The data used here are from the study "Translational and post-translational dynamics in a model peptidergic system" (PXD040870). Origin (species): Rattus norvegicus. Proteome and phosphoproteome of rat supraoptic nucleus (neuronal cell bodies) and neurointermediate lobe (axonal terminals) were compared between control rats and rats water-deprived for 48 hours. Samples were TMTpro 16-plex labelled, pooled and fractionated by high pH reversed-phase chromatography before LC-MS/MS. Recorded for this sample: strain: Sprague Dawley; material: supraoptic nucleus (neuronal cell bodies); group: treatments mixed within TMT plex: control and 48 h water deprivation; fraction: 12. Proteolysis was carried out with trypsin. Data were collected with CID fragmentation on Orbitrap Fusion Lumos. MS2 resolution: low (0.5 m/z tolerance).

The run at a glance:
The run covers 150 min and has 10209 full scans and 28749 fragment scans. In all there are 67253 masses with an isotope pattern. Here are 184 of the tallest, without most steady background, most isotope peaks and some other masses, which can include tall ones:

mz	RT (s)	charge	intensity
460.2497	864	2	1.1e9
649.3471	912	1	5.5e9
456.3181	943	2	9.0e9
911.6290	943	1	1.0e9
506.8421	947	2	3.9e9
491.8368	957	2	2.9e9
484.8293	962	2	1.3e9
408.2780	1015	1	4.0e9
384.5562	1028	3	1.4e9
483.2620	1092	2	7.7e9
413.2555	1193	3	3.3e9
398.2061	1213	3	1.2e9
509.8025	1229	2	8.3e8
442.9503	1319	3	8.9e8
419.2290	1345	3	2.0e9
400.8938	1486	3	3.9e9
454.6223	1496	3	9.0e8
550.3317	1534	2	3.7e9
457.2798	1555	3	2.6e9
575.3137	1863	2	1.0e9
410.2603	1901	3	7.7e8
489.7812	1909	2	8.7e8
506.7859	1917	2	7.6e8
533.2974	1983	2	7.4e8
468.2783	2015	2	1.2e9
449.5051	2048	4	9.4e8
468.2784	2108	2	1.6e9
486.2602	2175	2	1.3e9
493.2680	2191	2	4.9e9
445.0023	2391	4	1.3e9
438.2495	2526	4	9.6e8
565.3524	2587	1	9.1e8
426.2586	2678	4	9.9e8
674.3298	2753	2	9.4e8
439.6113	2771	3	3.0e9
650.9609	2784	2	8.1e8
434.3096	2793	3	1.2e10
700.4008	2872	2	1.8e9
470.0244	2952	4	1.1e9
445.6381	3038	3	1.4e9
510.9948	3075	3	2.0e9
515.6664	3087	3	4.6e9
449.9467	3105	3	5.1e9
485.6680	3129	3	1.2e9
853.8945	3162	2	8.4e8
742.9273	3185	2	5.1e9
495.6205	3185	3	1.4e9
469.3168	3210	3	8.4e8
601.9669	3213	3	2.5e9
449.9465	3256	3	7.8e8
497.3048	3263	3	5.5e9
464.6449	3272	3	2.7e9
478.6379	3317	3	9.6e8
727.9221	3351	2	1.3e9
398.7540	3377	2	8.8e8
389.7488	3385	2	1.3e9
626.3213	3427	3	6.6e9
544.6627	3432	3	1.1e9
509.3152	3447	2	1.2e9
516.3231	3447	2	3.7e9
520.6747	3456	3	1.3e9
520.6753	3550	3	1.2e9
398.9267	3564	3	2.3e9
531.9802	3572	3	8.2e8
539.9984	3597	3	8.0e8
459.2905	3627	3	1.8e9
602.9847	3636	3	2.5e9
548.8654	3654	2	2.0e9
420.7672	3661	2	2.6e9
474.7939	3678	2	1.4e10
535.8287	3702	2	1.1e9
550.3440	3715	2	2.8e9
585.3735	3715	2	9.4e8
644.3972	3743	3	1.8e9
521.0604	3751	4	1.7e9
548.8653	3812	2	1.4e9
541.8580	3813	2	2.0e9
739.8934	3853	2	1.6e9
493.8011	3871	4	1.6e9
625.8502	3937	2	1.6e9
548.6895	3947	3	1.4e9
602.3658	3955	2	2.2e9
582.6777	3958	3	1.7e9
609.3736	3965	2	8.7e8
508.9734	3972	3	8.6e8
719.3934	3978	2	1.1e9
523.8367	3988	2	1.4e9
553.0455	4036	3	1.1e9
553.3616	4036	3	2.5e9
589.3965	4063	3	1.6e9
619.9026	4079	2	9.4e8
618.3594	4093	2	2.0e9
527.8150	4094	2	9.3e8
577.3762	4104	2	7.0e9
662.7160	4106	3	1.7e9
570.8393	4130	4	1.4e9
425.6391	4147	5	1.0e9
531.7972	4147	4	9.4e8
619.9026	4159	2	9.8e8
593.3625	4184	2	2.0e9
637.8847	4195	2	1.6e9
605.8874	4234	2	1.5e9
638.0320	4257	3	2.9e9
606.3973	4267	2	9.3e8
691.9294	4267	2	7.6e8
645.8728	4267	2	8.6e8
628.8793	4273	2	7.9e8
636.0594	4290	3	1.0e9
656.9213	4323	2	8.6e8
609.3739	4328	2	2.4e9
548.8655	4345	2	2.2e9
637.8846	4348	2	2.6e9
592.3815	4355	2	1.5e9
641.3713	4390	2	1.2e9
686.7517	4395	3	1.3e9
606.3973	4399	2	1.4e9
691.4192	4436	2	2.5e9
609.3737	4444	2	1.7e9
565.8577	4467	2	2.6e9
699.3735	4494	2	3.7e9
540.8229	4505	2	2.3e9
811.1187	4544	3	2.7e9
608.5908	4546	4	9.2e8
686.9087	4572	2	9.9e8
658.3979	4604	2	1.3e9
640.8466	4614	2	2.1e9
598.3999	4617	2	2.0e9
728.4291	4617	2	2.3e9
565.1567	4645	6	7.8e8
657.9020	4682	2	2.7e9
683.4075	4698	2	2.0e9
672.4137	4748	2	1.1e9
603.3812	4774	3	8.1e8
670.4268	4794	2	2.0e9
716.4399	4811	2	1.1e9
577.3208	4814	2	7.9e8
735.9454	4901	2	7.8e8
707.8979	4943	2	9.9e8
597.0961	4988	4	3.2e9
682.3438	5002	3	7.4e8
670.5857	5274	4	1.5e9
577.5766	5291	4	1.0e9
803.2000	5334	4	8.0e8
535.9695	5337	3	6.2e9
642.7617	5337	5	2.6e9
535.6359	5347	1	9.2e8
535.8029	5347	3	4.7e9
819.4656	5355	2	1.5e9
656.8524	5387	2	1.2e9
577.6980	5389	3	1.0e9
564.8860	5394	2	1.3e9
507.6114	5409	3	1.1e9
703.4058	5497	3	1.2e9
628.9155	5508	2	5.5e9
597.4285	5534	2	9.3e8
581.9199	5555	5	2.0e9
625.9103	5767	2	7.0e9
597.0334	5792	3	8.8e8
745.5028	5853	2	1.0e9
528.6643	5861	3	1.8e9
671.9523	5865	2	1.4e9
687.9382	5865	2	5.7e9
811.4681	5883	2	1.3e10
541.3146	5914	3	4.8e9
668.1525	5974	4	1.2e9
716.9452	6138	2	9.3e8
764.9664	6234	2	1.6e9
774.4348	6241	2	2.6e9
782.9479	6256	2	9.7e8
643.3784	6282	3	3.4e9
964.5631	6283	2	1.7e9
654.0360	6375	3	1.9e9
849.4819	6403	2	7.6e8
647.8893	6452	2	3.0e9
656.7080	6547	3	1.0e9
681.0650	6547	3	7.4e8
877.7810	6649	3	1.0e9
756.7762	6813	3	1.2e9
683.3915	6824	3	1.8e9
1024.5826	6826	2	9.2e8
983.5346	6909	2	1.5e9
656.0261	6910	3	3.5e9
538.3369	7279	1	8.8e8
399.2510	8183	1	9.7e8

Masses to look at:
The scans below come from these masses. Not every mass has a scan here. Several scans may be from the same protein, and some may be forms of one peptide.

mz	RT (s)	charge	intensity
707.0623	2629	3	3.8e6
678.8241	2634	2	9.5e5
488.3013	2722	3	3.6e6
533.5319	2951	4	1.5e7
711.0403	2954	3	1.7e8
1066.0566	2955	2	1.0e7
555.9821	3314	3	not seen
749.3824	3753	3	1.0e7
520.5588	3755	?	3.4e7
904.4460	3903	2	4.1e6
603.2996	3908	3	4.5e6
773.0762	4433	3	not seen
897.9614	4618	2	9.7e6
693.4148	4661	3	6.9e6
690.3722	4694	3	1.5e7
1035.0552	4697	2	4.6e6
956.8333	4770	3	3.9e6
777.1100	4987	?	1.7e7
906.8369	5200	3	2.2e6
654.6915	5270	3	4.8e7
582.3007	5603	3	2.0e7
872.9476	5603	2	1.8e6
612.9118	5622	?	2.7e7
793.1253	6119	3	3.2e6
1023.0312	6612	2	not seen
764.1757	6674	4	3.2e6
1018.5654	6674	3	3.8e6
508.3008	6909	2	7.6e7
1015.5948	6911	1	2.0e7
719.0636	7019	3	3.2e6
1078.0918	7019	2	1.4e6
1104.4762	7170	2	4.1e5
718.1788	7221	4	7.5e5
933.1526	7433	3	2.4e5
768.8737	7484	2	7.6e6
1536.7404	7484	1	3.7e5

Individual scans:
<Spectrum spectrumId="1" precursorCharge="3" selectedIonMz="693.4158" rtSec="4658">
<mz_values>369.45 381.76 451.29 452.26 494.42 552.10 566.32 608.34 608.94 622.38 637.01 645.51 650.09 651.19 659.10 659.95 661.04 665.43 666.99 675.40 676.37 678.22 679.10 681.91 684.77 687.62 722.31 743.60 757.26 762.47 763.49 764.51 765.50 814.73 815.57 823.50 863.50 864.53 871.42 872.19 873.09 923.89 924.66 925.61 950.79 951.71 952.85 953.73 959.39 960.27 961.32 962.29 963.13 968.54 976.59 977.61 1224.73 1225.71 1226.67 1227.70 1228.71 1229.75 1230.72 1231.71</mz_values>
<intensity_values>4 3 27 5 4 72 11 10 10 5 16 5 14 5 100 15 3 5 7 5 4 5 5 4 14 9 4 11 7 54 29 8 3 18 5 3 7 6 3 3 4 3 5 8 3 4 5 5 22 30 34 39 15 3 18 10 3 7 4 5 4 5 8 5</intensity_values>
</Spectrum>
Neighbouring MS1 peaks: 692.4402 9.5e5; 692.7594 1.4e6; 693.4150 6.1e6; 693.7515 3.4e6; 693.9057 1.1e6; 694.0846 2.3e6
Labelled peaks: 451.29 -> y1, 566.32 -> y2, 665.43 -> y3, 762.47 -> y4, 863.50 -> y5, 976.59 -> y6, 552.10 -> b4 2+, 608.34 -> b5 2+, 659.10 -> b6 2+, 814.73 -> b9 2+, 650.09 -> b6-H2O 2+, 687.62 -> precursor-H2O 3+, 452.26 -> y1 iso1, 763.49 -> y4 iso1, 977.61 -> y6 iso1
Call: [TMTpro]-K[TMTpro]SYDLTPVDK[TMTpro], very strong

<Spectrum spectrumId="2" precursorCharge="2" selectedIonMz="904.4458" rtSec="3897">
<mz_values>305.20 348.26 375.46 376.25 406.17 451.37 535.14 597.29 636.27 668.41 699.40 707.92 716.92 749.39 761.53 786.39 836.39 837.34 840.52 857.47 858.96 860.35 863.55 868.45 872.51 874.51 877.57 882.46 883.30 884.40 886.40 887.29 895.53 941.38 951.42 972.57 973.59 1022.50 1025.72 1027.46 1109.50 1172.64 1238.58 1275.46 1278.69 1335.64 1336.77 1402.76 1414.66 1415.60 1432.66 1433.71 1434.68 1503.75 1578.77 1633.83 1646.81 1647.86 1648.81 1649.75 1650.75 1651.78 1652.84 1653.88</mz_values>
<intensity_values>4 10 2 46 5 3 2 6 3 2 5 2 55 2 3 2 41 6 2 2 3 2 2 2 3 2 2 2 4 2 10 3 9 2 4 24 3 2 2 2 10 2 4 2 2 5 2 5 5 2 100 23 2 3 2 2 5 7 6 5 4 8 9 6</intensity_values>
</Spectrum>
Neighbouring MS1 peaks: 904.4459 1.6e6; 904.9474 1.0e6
Labelled peaks: 406.17 -> y3, 535.14 -> y4, 636.27 -> y5, 749.39 -> y6, 836.39 -> y7, 951.42 -> y8, 1022.50 -> y9, 1109.50 -> y10, 1238.58 -> y11, 1335.64 -> y12, 1432.66 -> y13, 716.92 -> y13 2+, 376.25 -> b1, 699.40 -> b4, 857.47 -> b6, 972.57 -> b7, 1172.64 -> b9, 1402.76 -> b11, 1633.83 -> b13, 1414.66 -> y13-H2O, 348.26 -> a1, 895.53 -> precursor-H2O 2+, 837.34 -> y7 iso1, 973.59 -> b7 iso1, 1336.77 -> y12 iso1, 1433.71 -> y13 iso1
Call: [TMTpro]-APPESADSLTEAC[Carbamidomethyl]R, very strong

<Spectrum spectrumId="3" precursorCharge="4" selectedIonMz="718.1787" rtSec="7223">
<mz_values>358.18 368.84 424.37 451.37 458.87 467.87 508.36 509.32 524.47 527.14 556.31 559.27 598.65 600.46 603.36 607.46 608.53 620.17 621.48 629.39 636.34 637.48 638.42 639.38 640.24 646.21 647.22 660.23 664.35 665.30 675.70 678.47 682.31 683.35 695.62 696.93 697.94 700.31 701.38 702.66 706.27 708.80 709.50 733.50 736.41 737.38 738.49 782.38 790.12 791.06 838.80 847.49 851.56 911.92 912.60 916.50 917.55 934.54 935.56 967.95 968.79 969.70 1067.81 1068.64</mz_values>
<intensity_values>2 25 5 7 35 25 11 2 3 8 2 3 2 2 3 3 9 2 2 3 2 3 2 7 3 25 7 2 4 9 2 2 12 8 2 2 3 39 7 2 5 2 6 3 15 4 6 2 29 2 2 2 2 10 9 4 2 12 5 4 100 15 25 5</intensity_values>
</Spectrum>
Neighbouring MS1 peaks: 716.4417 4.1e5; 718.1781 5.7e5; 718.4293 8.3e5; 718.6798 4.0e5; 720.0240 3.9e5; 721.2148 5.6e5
Labelled peaks: 451.37 -> y1, 508.36 -> y2, 639.38 -> y3, 736.41 -> y4, 368.84 -> y4 2+, 934.54 -> y6, 467.87 -> y6 2+, 646.21 -> y9 2+, 790.12 -> b8 2+, 911.92 -> b10 2+, 968.79 -> b11 2+, 1067.81 -> b13 2+, 916.50 -> y6-H2O, 709.50 -> a1, 509.32 -> y2 iso1, 640.24 -> y3 iso1, 917.55 -> y6-H2O iso1, 935.56 -> y6 iso1
Call: [TMTpro]-K[TMTpro]LVELC[Carbamidomethyl]NLPFLPTPMGK[TMTpro], very strong

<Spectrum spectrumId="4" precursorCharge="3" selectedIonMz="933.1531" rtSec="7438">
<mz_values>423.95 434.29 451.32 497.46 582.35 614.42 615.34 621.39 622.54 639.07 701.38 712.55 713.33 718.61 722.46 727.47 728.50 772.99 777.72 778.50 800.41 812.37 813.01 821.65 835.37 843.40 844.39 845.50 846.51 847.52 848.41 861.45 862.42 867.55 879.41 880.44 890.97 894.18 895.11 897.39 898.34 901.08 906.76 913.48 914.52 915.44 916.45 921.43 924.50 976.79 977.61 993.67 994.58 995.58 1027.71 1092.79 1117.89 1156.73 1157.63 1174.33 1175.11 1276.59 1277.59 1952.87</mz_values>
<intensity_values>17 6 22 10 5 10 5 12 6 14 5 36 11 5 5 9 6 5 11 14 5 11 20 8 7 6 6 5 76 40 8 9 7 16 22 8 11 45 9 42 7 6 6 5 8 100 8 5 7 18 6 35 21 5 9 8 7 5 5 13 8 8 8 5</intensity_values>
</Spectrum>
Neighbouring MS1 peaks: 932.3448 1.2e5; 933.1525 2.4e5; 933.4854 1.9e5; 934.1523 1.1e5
Labelled peaks: 451.32 -> y1, 621.39 -> y3, 846.51 -> y5, 423.95 -> y5 2+, 993.67 -> y6, 497.46 -> y6 2+, 1156.73 -> y7, 718.61 -> b4, 1276.59 -> b9, 639.07 -> b9 2+, 712.55 -> b10 2+, 777.72 -> b11 2+, 821.65 -> b12 2+, 976.79 -> b14 2+, 1174.33 -> b18 2+, 701.38 -> b4-NH3, 812.37 -> b12-H2O 2+, 894.18 -> b13-H2O 2+, 847.52 -> y5 iso1, 994.58 -> y6 iso1, 1277.59 -> b9 iso1
Call: [TMTpro]-EVQGNESDLFMSYFPQGLK[TMTpro], very strong

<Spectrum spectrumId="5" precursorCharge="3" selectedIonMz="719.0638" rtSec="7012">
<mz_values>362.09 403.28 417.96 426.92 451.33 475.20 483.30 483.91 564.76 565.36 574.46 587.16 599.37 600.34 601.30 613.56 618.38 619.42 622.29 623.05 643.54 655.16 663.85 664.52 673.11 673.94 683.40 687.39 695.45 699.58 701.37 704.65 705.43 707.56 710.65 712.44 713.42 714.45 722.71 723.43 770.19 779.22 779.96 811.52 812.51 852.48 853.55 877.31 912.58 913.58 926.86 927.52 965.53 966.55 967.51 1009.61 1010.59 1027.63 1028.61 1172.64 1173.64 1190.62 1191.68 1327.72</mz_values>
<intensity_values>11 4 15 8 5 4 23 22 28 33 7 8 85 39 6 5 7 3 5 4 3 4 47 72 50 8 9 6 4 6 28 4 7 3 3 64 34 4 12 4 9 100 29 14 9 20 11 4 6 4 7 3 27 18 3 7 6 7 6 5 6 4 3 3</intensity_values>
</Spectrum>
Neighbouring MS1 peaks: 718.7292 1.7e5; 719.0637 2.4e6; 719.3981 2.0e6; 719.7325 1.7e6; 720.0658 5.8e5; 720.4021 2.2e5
Labelled peaks: 403.28 -> y3, 599.37 -> y5, 712.44 -> y6, 811.52 -> y7, 912.58 -> y8, 1027.63 -> y9, 1190.62 -> y10, 618.38 -> b3, 705.43 -> b4, 852.48 -> b5, 965.53 -> b6, 483.30 -> b6 2+, 564.76 -> b7 2+, 622.29 -> b8 2+, 673.11 -> b9 2+, 722.71 -> b10 2+, 779.22 -> b11 2+, 695.45 -> y6-NH3, 1009.61 -> y9-H2O, 1172.64 -> y10-H2O, 1173.64 -> y10-NH3, 687.39 -> b4-H2O, 1327.72 -> b9-NH3, 663.85 -> b9-H2O 2+, 770.19 -> b11-H2O 2+, 600.34 -> y5 iso1, 619.42 -> b3 iso1, 713.42 -> y6 iso1, 812.51 -> y7 iso1, 853.55 -> b5 iso1, 913.58 -> y8 iso1, 966.55 -> b6 iso1, 1191.68 -> y10 iso1
Call: [TMTpro]-QNASFLYDTVLPVVER, very strong

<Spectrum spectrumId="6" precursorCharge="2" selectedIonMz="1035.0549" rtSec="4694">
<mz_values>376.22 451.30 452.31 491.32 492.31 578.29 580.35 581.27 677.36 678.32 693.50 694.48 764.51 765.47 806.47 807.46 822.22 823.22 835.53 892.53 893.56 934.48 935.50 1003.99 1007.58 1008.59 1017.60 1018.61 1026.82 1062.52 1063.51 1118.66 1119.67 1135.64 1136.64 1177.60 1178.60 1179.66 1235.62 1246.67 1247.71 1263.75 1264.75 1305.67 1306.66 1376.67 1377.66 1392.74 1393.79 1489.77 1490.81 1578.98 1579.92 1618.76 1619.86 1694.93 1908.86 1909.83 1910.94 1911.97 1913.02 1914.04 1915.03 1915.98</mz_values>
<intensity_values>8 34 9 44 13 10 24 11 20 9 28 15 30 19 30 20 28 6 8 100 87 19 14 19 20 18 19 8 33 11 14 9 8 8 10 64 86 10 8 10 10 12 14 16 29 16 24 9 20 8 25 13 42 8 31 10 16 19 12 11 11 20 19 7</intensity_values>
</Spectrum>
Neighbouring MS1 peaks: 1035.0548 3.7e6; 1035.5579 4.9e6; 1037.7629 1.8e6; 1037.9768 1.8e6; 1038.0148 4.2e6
Labelled peaks: 451.30 -> y1, 580.35 -> y2, 693.50 -> y3, 764.51 -> y4, 835.53 -> y5, 892.53 -> y6, 1007.58 -> y7, 1135.64 -> y8, 1263.75 -> y9, 1392.74 -> y10, 1578.98 -> y12, 376.22 -> b1, 491.32 -> b2, 578.29 -> b3, 677.36 -> b4, 806.47 -> b5, 934.48 -> b6, 1062.52 -> b7, 1177.60 -> b8, 1305.67 -> b10, 1376.67 -> b11, 1489.77 -> b12, 1618.76 -> b13, 1118.66 -> y8-NH3, 1246.67 -> y9-NH3, 452.31 -> y1 iso1, 492.31 -> b2 iso1, 581.27 -> y2 iso1, 678.32 -> b4 iso1, 694.48 -> y3 iso1, 765.47 -> y4 iso1, 935.50 -> b6 iso1, 1247.71 -> y9-NH3 iso1
Call: [TMTpro]-ADSVEQQDGAALEK[TMTpro], very strong

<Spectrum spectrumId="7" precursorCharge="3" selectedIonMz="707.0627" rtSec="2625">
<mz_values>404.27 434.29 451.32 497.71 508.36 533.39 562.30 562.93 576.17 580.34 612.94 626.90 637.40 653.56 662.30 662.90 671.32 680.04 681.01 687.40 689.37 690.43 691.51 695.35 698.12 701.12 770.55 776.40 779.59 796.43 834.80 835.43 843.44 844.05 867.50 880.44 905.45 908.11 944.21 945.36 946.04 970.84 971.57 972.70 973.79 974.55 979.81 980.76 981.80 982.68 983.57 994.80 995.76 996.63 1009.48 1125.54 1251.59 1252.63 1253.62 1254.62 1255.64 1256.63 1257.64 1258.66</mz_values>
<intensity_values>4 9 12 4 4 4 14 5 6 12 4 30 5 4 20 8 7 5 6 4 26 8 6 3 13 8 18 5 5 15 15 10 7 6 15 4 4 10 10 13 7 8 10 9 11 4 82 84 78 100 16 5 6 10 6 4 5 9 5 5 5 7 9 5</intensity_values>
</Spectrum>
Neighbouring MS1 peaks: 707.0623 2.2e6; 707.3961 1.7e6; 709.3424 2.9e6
Labelled peaks: 451.32 -> y1, 580.34 -> y2, 796.43 -> y4, 867.50 -> y5, 996.63 -> y6, 1125.54 -> y7, 779.59 -> y8 2+, 843.44 -> y9 2+, 1252.63 -> b5, 626.90 -> b5 2+, 662.30 -> b6 2+, 434.29 -> b1 or y5 2+, 770.55 -> b8 2+ or y8-H2O 2+, 1253.62 -> b5 iso1
Call: [TMTpro]-EQK[TMTpro]EEASEEK[TMTpro], very strong

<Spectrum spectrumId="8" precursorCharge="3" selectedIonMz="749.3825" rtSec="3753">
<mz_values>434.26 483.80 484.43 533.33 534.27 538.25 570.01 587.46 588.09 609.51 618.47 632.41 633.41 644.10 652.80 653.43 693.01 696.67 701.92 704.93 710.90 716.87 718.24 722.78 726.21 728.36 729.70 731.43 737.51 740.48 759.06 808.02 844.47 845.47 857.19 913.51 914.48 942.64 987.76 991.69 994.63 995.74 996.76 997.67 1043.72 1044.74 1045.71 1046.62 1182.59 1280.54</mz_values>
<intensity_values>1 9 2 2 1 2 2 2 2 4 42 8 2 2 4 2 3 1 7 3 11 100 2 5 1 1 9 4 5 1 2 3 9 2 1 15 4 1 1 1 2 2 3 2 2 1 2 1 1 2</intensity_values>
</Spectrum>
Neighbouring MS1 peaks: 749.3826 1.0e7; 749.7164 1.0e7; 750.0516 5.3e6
Labelled peaks: 483.80 -> y6 2+, 618.47 -> y9 2+, 701.92 -> y10 2+, 632.41 -> b3, 729.70 -> b4, 844.47 -> b5, 609.51 -> y9-H2O 2+, 652.80 -> y10-H3PO4 2+, 693.01 -> y10-H2O 2+, 759.06 -> y12-H3PO4 2+, 913.51 -> b6-H3PO4, 1182.59 -> b9-H3PO4, 716.87 -> precursor-H3PO4 3+, 633.41 -> b3 iso1, 845.47 -> b5 iso1, 914.48 -> b6-H3PO4 iso1
Call: [TMTpro]-EVVPDS[Phospho]PGDK[TMTpro]GSTNR, very strong

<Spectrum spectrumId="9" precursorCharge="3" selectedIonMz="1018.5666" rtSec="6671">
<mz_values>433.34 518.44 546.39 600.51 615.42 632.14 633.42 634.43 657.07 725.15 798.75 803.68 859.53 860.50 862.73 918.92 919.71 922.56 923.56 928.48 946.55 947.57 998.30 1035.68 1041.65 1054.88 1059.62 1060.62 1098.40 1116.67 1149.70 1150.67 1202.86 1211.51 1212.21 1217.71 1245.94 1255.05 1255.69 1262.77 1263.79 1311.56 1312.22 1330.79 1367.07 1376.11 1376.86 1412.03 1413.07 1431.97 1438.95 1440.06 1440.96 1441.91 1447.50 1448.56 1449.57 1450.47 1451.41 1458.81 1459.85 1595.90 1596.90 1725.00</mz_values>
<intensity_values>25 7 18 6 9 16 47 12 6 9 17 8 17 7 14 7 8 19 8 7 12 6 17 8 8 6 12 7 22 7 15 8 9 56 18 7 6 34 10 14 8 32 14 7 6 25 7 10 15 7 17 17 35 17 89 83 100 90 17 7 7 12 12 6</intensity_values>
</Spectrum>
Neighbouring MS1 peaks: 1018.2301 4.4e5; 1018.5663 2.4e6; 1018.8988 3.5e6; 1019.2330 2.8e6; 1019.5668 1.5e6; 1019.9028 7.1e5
Labelled peaks: 922.56 -> y5, 1035.68 -> y6, 1149.70 -> y7, 1262.77 -> y8, 632.14 -> y8 2+, 725.15 -> y10 2+, 1595.90 -> y11, 798.75 -> y11 2+, 862.73 -> y12 2+, 918.92 -> y13 2+, 998.30 -> y15 2+, 1054.88 -> y16 2+, 1098.40 -> y17 2+, 1211.51 -> y19 2+, 1255.05 -> y20 2+, 433.34 -> b1, 546.39 -> b2, 633.42 -> b3, 859.53 -> b5, 946.55 -> b6, 1059.62 -> b7, 1116.67 -> b8, 1217.71 -> b9, 1330.79 -> b10, 1458.81 -> b11, 803.68 -> b12 2+, 1376.11 -> b20 2+, 615.42 -> b3-H2O, 928.48 -> b6-H2O, 1041.65 -> b7-H2O, 1311.56 -> b19 2+ or y21 2+, 634.43 -> b3 iso1, 860.50 -> b5 iso1, 923.56 -> y5 iso1, 947.57 -> b6 iso1, 1060.62 -> b7 iso1, 1150.67 -> y7 iso1, 1263.79 -> y8 iso1, 1459.85 -> b11 iso1, 1596.90 -> y11 iso1
Call: [TMTpro]-QLSPESLGTLQFGELNLGK[TMTpro]EER, very strong

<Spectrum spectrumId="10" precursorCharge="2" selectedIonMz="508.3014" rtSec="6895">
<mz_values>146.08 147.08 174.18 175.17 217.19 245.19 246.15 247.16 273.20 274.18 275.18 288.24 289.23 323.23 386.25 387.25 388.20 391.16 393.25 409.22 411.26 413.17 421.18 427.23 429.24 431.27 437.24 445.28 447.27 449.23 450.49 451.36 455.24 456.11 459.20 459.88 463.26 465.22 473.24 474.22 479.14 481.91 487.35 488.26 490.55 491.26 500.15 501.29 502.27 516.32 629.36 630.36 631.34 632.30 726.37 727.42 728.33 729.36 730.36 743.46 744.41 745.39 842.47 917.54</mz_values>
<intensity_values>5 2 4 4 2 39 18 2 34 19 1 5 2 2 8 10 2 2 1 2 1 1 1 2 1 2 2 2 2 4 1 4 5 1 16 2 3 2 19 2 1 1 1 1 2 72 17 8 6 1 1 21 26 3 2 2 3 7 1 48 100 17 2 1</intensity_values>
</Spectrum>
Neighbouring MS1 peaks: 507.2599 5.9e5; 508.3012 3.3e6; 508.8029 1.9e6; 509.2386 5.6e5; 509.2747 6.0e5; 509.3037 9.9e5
Labelled peaks: 175.17 -> y1, 274.18 -> y2, 387.25 -> y3, 842.47 -> y7, 174.18 -> b1, 388.20 -> b3, 501.29 -> b4, 146.08 -> a1, 473.24 -> a4, 500.15 -> precursor-NH3 2+
Call: [Acetyl]-MTLLQLVR, strong

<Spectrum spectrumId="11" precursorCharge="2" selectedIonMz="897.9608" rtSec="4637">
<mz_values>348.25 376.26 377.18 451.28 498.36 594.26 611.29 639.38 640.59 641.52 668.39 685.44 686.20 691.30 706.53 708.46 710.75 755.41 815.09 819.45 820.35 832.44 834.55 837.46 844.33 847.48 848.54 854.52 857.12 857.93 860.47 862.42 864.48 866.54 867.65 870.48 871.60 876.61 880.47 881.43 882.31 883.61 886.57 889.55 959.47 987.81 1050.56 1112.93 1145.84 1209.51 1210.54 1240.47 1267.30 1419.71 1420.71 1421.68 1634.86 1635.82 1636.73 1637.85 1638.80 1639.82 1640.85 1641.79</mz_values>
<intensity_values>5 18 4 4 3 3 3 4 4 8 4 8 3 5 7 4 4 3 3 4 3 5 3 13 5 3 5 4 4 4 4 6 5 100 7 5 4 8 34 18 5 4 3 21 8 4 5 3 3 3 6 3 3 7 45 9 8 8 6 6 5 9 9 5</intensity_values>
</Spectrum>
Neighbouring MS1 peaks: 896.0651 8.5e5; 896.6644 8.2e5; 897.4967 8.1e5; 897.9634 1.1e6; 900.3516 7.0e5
Labelled peaks: 691.30 -> y7, 1209.51 -> y11, 1419.71 -> y13, 376.26 -> b1, 847.48 -> b5, 959.47 -> b6-NH3, 348.25 -> a1, 377.18 -> b1 iso1
Call: [TMTpro]-APLC[Carbamidomethyl]TEQFGSGAPR, weak

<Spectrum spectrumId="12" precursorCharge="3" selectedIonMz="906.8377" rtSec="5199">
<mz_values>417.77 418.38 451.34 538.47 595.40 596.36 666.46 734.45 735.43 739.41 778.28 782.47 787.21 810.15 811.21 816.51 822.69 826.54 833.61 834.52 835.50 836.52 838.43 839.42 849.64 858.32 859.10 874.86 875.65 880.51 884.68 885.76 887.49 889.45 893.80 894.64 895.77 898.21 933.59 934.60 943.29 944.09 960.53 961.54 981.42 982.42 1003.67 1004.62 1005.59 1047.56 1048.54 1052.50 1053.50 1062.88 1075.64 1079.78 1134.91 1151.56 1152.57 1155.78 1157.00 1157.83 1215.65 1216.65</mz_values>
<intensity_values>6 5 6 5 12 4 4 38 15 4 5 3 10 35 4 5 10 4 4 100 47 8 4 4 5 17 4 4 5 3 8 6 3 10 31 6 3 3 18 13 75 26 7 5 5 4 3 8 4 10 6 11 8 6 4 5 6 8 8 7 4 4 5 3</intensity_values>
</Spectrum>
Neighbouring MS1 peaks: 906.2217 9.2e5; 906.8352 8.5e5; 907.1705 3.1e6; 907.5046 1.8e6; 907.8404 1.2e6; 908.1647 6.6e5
Labelled peaks: 451.34 -> y1, 595.40 -> y3, 666.46 -> y4, 834.52 -> y6, 417.77 -> y6 2+, 933.59 -> y7, 1004.62 -> y8, 1075.64 -> y9, 1151.56 -> y24 2+, 418.38 -> b1, 734.45 -> b5, 960.53 -> b7, 1047.56 -> b8, 1215.65 -> b10, 787.21 -> b15 2+, 822.69 -> b16 2+, 858.32 -> b17 2+, 893.80 -> b18 2+, 943.29 -> b19 2+, 816.51 -> y6-H2O, 596.36 -> y3 iso1, 735.43 -> b5 iso1, 835.50 -> y6 iso1, 934.60 -> y7 iso1, 961.54 -> b7 iso1, 1005.59 -> y8 iso1, 1048.54 -> b8 iso1, 1216.65 -> b10 iso1
Call: [TMTpro]-LSASAPESPAGGSGVAAAVPAAGSK[TMTpro], very strong

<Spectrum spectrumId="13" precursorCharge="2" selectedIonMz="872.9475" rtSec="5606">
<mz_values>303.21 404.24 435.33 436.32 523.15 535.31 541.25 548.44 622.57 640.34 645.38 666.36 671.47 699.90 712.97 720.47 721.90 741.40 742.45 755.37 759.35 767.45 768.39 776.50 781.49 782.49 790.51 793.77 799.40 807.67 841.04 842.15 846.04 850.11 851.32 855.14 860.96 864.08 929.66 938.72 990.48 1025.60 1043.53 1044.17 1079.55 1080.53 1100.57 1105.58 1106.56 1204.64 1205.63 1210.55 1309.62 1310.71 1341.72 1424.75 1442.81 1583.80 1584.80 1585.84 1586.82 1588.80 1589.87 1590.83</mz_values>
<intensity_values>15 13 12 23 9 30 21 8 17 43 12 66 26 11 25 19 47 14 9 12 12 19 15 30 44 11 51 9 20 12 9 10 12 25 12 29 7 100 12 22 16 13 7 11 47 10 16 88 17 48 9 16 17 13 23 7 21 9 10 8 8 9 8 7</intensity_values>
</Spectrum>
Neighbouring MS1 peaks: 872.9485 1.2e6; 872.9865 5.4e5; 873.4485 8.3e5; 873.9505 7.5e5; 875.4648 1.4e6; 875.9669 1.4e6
Labelled peaks: 303.21 -> y2, 404.24 -> y3, 541.25 -> y4, 640.34 -> y5, 755.37 -> y6, 1079.55 -> y10, 1210.55 -> y11, 1309.62 -> y12, 436.32 -> b1, 535.31 -> b2, 666.36 -> b3, 990.48 -> b7, 1105.58 -> b8, 1204.64 -> b9, 1341.72 -> b10, 671.47 -> b10 2+, 1442.81 -> b11, 721.90 -> b11 2+, 790.51 -> b12 2+, 1424.75 -> b11-H2O, 864.08 -> precursor-H2O 2+, 1080.53 -> y10 iso1, 1106.56 -> b8 iso1, 1205.63 -> b9 iso1, 1310.71 -> y12 iso1
Call: [TMTpro]-MVMPGGIDVHTHF, very strong

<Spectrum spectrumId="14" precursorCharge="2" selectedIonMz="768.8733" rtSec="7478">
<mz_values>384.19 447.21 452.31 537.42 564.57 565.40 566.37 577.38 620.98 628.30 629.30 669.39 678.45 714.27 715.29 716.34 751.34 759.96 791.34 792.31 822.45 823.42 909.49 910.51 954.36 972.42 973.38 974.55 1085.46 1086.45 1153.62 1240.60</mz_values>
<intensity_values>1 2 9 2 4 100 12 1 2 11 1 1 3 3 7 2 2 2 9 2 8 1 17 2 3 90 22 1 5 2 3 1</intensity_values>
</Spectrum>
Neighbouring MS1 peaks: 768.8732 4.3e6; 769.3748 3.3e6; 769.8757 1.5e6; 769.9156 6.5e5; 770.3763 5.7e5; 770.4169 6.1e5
Labelled peaks: 384.19 -> y3, 628.30 -> y5, 715.29 -> y6, 972.42 -> y8, 1085.46 -> y9, 452.31 -> b1, 565.40 -> b2, 822.45 -> b4, 909.49 -> b5, 1153.62 -> b7, 954.36 -> y8-H2O, 537.42 -> a2, 566.37 -> b2 iso1, 629.30 -> y5 iso1, 716.34 -> y6 iso1, 823.42 -> b4 iso1, 910.51 -> b5 iso1, 973.38 -> y8 iso1, 1086.45 -> y9 iso1
Call: [TMTpro]-FIPC[Carbamidomethyl]SPFSDY, very strong

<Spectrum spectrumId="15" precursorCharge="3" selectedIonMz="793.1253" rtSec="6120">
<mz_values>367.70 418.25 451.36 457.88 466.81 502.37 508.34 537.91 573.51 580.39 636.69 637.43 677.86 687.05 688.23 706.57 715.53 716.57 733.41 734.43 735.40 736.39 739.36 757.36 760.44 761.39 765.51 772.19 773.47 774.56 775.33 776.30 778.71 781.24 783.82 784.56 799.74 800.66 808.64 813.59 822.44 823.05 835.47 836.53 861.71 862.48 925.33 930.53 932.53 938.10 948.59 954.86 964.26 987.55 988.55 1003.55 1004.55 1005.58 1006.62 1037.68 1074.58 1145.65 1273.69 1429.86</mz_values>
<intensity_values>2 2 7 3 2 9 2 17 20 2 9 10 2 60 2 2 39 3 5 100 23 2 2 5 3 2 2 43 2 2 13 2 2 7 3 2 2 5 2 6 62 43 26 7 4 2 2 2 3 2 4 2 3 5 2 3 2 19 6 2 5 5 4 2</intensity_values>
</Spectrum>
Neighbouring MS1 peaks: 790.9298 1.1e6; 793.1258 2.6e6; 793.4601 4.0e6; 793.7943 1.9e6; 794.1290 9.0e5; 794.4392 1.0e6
Labelled peaks: 451.36 -> y1, 580.39 -> y2, 734.43 -> y4, 835.47 -> y5, 948.59 -> y6, 1005.58 -> y7, 760.44 -> b4, 932.53 -> b6, 1003.55 -> b7, 502.37 -> b7 2+, 1074.58 -> b8, 537.91 -> b8 2+, 1145.65 -> b9, 573.51 -> b9 2+, 1273.69 -> b10, 687.05 -> b11 2+, 1429.86 -> b12, 715.53 -> b12 2+, 772.19 -> b13 2+, 822.44 -> b14 2+, 930.53 -> y6-H2O, 987.55 -> y7-H2O, 677.86 -> b11-H2O 2+, 813.59 -> b14-H2O 2+, 637.43 -> y3 or b10 2+, 735.40 -> y4 iso1, 761.39 -> b4 iso1, 836.53 -> y5 iso1, 988.55 -> y7-H2O iso1, 1004.55 -> b7 iso1, 1006.62 -> y7 iso1
Call: [TMTpro]-ELNVTAAAAQVGLTPGEK[TMTpro], very strong

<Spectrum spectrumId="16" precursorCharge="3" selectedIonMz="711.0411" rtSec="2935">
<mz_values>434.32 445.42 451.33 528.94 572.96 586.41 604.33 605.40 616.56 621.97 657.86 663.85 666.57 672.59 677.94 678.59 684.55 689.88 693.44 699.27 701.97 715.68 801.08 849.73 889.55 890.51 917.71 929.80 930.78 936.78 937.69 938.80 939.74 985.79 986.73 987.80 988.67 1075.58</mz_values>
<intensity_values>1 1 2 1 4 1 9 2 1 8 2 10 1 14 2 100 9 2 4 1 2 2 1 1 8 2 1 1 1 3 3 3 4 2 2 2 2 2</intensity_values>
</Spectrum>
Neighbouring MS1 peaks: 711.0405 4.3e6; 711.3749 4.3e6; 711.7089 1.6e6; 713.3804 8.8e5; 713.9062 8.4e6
Labelled peaks: 693.44 -> y4, 889.55 -> y6, 1075.58 -> y8, 715.68 -> y11 2+, 604.33 -> b3-H3PO4, 572.96 -> b8-H3PO4 2+, 678.59 -> precursor-H3PO4 3+, 605.40 -> b3-H3PO4 iso1, 890.51 -> y6 iso1
Call: [TMTpro]-ETS[Phospho]PTRGEPVGGQK[TMTpro], strong; alternatively [TMTpro]-ET[Phospho]SPTRGEPVGGQK[TMTpro], very weak
The doubt is over which residue is modified.

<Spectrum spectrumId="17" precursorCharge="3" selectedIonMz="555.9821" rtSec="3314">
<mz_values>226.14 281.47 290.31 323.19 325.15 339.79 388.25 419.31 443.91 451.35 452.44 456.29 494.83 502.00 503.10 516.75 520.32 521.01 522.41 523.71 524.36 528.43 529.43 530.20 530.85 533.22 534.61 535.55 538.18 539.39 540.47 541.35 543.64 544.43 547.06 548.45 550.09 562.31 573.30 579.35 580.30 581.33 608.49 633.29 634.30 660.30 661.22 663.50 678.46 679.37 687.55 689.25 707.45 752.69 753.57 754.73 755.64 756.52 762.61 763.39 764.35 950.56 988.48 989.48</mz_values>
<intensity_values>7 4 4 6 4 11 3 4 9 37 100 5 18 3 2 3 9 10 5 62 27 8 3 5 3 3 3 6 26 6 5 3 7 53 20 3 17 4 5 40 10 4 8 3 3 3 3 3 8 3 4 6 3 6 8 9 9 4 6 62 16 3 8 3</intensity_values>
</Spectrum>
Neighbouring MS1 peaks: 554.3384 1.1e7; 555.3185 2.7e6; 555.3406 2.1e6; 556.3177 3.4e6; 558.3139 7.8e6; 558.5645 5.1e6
Labelled peaks: 451.35 -> y1, 579.35 -> y2, 678.46 -> y3, 339.79 -> y3 2+, 452.44 -> y5 2+, 634.30 -> b3, 763.39 -> b4, 988.48 -> b6, 494.83 -> b6 2+, 544.43 -> b7 2+, 562.31 -> y2-NH3, 550.09 -> precursor-H2O 3+, 580.30 -> y2 iso1, 679.37 -> y3 iso1, 764.35 -> b4 iso1, 989.48 -> b6 iso1
Call: [TMTpro]-EEAEPQVQK[TMTpro], strong

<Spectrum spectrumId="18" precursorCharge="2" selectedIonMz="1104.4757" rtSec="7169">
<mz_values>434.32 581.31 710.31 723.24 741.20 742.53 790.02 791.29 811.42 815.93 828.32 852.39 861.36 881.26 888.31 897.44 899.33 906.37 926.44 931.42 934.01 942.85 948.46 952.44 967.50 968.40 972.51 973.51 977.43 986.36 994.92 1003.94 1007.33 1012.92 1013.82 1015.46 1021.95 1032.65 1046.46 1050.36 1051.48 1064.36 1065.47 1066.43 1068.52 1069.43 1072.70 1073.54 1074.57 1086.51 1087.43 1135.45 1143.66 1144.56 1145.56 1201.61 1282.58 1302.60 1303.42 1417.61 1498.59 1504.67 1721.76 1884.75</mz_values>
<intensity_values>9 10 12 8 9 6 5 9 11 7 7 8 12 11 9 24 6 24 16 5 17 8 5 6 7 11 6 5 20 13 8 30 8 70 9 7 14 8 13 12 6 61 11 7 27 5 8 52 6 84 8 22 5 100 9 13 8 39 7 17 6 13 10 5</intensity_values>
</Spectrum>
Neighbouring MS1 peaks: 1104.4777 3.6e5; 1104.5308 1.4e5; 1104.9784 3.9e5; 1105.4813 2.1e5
Labelled peaks: 791.29 -> y7, 906.37 -> y8, 1007.33 -> y9, 1064.36 -> y10, 1135.45 -> y11, 1282.58 -> y12, 1498.59 -> y14, 434.32 -> b1, 581.31 -> b2, 710.31 -> b3, 811.42 -> b4, 926.44 -> b5, 1073.54 -> b6, 1144.56 -> b7, 1201.61 -> b8, 1302.60 -> b9, 1417.61 -> b10, 1504.67 -> b11, 1721.76 -> b13, 1884.75 -> b14, 888.31 -> y8-H2O, 1046.46 -> y10-H2O, 1065.47 -> y10 iso1, 1074.57 -> b6 iso1, 1145.56 -> b7 iso1, 1303.42 -> b9 iso1
Call: [TMTpro]-EFETDFAGTDSGC[Carbamidomethyl]YSAF, very strong

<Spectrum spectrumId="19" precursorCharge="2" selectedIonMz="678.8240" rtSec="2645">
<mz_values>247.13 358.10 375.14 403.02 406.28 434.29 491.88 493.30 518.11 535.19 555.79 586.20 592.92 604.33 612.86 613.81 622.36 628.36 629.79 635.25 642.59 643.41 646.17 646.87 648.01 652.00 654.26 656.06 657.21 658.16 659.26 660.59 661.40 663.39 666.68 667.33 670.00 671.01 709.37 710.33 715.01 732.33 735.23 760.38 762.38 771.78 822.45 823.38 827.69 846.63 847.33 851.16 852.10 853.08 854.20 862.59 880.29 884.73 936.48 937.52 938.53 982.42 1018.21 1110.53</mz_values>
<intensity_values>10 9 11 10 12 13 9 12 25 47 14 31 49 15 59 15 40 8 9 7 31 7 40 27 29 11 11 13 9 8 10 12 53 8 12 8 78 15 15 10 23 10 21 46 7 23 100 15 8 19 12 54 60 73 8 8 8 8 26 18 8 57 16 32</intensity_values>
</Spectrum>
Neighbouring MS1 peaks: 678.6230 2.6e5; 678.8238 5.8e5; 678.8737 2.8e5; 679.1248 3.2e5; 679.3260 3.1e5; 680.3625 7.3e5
Labelled peaks: 247.13 -> y2, 375.14 -> y3, 535.19 -> y4, 735.23 -> y6, 406.28 -> b1, 493.30 -> b2, 622.36 -> b3, 709.37 -> b4, 822.45 -> b5, 982.42 -> b6, 1110.53 -> b7, 358.10 -> y3-NH3, 518.11 -> y4-NH3, 847.33 -> y7-NH3, 604.33 -> b3-H2O, 670.00 -> precursor-H2O 2+, 823.38 -> b5 iso1
Call: [TMTpro]-TSESLC[Carbamidomethyl]QNN, very strong

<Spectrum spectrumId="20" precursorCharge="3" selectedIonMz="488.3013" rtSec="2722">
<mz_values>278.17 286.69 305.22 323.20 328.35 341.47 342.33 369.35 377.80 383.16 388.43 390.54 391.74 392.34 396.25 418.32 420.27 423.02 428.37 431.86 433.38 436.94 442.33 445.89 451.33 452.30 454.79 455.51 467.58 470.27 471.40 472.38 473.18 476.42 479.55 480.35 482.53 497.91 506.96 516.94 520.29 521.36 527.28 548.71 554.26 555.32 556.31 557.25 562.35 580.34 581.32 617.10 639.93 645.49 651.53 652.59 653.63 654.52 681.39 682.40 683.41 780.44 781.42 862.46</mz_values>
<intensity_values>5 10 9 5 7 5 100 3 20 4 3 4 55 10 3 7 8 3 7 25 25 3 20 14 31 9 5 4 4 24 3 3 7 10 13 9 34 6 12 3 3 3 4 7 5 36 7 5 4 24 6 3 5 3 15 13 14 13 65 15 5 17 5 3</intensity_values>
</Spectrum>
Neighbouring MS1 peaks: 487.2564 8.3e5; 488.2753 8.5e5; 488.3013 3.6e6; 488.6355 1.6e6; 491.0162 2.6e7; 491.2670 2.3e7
Labelled peaks: 451.33 -> y1, 580.34 -> y2, 681.39 -> y3, 780.44 -> y4, 454.79 -> y5 2+, 418.32 -> b1, 555.32 -> b2, 342.33 -> b3 2+, 391.74 -> b4 2+, 442.33 -> b5 2+, 506.96 -> b6 2+, 562.35 -> y2-H2O, 445.89 -> y5-H2O 2+, 433.38 -> b5-H2O 2+ or y1-H2O, 482.53 -> precursor-H2O 3+, 452.30 -> y1 iso1, 556.31 -> b2 iso1, 581.32 -> y2 iso1, 682.40 -> y3 iso1, 781.42 -> y4 iso1
Call: [TMTpro]-LHQVTEK[TMTpro], very strong

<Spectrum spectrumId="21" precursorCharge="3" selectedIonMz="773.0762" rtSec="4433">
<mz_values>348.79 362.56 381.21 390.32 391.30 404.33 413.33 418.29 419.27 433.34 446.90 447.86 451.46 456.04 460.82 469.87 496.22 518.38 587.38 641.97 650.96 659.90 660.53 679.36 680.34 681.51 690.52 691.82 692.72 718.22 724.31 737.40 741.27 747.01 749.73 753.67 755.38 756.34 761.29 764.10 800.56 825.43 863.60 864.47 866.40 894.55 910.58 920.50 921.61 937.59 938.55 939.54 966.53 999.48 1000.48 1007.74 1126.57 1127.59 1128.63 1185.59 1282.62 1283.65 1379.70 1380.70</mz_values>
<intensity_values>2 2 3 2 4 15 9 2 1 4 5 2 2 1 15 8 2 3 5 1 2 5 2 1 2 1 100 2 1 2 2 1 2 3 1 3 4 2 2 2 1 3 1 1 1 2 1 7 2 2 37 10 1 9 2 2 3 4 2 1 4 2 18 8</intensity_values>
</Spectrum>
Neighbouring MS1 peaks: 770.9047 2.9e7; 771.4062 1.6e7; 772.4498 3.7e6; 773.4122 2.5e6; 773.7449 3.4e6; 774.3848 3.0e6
Labelled peaks: 718.22 -> y6, 999.48 -> y9, 1185.59 -> y11, 1282.62 -> y12, 1379.70 -> y13, 690.52 -> y13 2+, 747.01 -> y14 2+, 894.55 -> y17 2+, 587.38 -> b4, 724.31 -> b5, 825.43 -> b6, 413.33 -> b6 2+, 938.55 -> b7, 469.87 -> b7 2+, 518.38 -> b8 2+, 659.90 -> b11 2+, 404.33 -> b6-H2O 2+, 920.50 -> b7-H2O, 460.82 -> b7-H2O 2+, 921.61 -> b7-H2O iso1, 939.54 -> b7 iso1, 1000.48 -> y9 iso1, 1283.65 -> y12 iso1, 1380.70 -> y13 iso1
Call: [TMTpro]-GAPGHTLPPGEPALGEVEER, very strong

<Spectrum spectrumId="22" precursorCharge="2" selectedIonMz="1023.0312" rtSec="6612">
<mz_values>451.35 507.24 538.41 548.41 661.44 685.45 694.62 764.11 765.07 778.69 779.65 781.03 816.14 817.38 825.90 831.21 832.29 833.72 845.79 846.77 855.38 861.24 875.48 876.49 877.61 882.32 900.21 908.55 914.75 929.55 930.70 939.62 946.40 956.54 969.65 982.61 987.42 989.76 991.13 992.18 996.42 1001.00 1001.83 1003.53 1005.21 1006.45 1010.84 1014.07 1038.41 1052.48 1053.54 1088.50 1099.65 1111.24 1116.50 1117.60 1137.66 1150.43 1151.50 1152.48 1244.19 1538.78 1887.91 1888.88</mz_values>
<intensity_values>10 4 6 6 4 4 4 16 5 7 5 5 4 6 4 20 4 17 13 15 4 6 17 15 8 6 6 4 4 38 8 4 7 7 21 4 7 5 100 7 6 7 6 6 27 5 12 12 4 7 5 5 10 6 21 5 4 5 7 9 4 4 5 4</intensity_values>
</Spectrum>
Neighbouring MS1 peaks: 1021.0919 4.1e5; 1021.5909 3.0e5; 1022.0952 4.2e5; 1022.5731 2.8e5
Labelled peaks: 451.35 -> y1, 538.41 -> y2, 685.45 -> y3, 929.55 -> y5, 1099.65 -> y7, 1538.78 -> y10, 507.24 -> b2, 817.38 -> b4, 946.40 -> b5, 1003.53 -> b6, 1116.50 -> b7, 1088.50 -> a7, 1014.07 -> precursor-H2O 2+, 930.70 -> y5 iso1, 1117.60 -> b7 iso1
Call: [TMTpro]-SDM[Oxidation]YEGLPFFSK[TMTpro], very strong

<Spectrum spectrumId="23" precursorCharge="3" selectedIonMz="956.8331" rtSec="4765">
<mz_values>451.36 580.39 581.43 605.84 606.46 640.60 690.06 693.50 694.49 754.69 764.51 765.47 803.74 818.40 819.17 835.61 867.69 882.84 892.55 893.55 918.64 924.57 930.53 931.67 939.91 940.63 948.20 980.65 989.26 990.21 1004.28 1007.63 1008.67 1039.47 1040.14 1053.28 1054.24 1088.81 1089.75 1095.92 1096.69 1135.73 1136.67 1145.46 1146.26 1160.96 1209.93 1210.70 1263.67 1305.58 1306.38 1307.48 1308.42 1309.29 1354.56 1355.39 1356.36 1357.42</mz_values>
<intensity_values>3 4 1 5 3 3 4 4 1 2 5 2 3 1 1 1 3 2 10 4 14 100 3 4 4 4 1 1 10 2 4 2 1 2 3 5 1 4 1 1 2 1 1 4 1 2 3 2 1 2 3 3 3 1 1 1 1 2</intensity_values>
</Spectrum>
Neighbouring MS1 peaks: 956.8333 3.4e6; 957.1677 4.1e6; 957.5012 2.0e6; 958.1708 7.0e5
Against scan 6, the neutral mass is about 799.38 Da heavier. Shared peaks include that scan's y1, y2, y3, y4, y6 and y9.
Labelled peaks: 451.36 -> y1, 580.39 -> y2, 693.50 -> y3, 764.51 -> y4, 892.55 -> y6, 1263.67 -> y9, 605.84 -> b6 2+, 867.69 -> b10 2+, 931.67 -> b11 2+, 989.26 -> b12 2+, 1053.28 -> b14 2+, 640.60 -> b7-H3PO4 2+, 690.06 -> b8-H3PO4 2+, 754.69 -> b9-H3PO4 2+, 939.91 -> b12-H3PO4 2+, 1004.28 -> b14-H3PO4 2+, 924.57 -> precursor-H3PO4 3+, 581.43 -> y2 iso1, 694.49 -> y3 iso1, 765.47 -> y4 iso1, 893.55 -> y6 iso1
Call: [TMTpro]-SAEK[TMTpro]ADS[Phospho]VEQQDGAALEK[TMTpro], strong

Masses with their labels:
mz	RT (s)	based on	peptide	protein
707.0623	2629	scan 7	[TMTpro]-EQK[TMTpro]EEASEEK[TMTpro]	Map1a
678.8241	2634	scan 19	[TMTpro]-TSESLC[Carbamidomethyl]QNN	Xpo1
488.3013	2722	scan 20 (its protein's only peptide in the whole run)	[TMTpro]-LHQVTEK[TMTpro]	Abcg3l2 (rests on one peptide)
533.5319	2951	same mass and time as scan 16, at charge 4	[TMTpro]-ETS[Phospho]PTRGEPVGGQK[TMTpro] (site uncertain)	Map1a
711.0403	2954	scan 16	[TMTpro]-ETS[Phospho]PTRGEPVGGQK[TMTpro] (site uncertain)	Map1a
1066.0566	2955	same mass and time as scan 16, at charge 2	[TMTpro]-ETS[Phospho]PTRGEPVGGQK[TMTpro] (site uncertain)	Map1a
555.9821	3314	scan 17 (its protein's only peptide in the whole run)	[TMTpro]-EEAEPQVQK[TMTpro]	Thumpd3 (rests on one peptide)
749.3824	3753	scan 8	[TMTpro]-EVVPDS[Phospho]PGDK[TMTpro]GSTNR	Map1a
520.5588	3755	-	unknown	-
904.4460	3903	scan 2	[TMTpro]-APPESADSLTEAC[Carbamidomethyl]R	Hip1
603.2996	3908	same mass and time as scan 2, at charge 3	[TMTpro]-APPESADSLTEAC[Carbamidomethyl]R	Hip1
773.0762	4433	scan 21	[TMTpro]-GAPGHTLPPGEPALGEVEER	Map1a
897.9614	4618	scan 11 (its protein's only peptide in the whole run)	[TMTpro]-APLC[Carbamidomethyl]TEQFGSGAPR (only a guess)	Rusf1, if the peptide is right (rests on one peptide)
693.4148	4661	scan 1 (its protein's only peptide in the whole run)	[TMTpro]-K[TMTpro]SYDLTPVDK[TMTpro]	Scfd1 (rests on one peptide)
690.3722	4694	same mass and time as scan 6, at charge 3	[TMTpro]-ADSVEQQDGAALEK[TMTpro]	Map1a
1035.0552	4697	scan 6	[TMTpro]-ADSVEQQDGAALEK[TMTpro]	Map1a
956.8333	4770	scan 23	[TMTpro]-SAEK[TMTpro]ADS[Phospho]VEQQDGAALEK[TMTpro]	Map1a
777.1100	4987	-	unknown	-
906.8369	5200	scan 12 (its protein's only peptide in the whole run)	[TMTpro]-LSASAPESPAGGSGVAAAVPAAGSK[TMTpro]	Lemd3 (rests on one peptide)
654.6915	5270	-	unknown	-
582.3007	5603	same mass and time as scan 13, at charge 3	[TMTpro]-MVMPGGIDVHTHF	Dpysl3
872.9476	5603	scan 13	[TMTpro]-MVMPGGIDVHTHF	Dpysl3
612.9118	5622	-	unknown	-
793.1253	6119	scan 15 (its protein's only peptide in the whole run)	[TMTpro]-ELNVTAAAAQVGLTPGEK[TMTpro]	Gprin3 (rests on one peptide)
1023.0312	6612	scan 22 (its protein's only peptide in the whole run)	[TMTpro]-SDM[Oxidation]YEGLPFFSK[TMTpro]	Pnpla8 (rests on one peptide)
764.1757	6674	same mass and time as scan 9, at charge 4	[TMTpro]-QLSPESLGTLQFGELNLGK[TMTpro]EER	Map1a
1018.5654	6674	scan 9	[TMTpro]-QLSPESLGTLQFGELNLGK[TMTpro]EER	Map1a
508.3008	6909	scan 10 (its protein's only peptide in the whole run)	[Acetyl]-MTLLQLVR	Ndufb1 (rests on one peptide)
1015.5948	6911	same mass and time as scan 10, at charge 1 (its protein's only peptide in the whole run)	[Acetyl]-MTLLQLVR	Ndufb1 (rests on one peptide)
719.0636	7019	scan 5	[TMTpro]-QNASFLYDTVLPVVER	Exoc8
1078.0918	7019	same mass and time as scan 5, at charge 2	[TMTpro]-QNASFLYDTVLPVVER	Exoc8
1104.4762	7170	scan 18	[TMTpro]-EFETDFAGTDSGC[Carbamidomethyl]YSAF	Exoc8
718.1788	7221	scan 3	[TMTpro]-K[TMTpro]LVELC[Carbamidomethyl]NLPFLPTPMGK[TMTpro]	Hacl1
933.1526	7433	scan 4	[TMTpro]-EVQGNESDLFMSYFPQGLK[TMTpro]	Capg
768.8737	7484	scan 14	[TMTpro]-FIPC[Carbamidomethyl]SPFSDY	Dpysl3
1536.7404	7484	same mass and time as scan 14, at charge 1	[TMTpro]-FIPC[Carbamidomethyl]SPFSDY	Dpysl3

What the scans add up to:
- Scans 5 and 18: 2 peptides of Exocyst complex component 8 (Exoc8, O54924). These scans cover residues 464-480 and 667-682 of its 716 residues.
- Scans 6, 7, 8, 9, 16, 21 and 23: 7 peptides of Microtubule-associated protein 1A (Map1a, P34926). These scans cover residues 593-607, 958-977, 1204-1225, 1498-1507, 1568-1585 and 1620-1633 of its 2774 residues.
- Scans 13 and 14: 2 peptides of Dihydropyrimidinase-related protein 3 (Dpysl3, Q62952). These scans cover residues 64-76 and 468-477 of its 570 residues.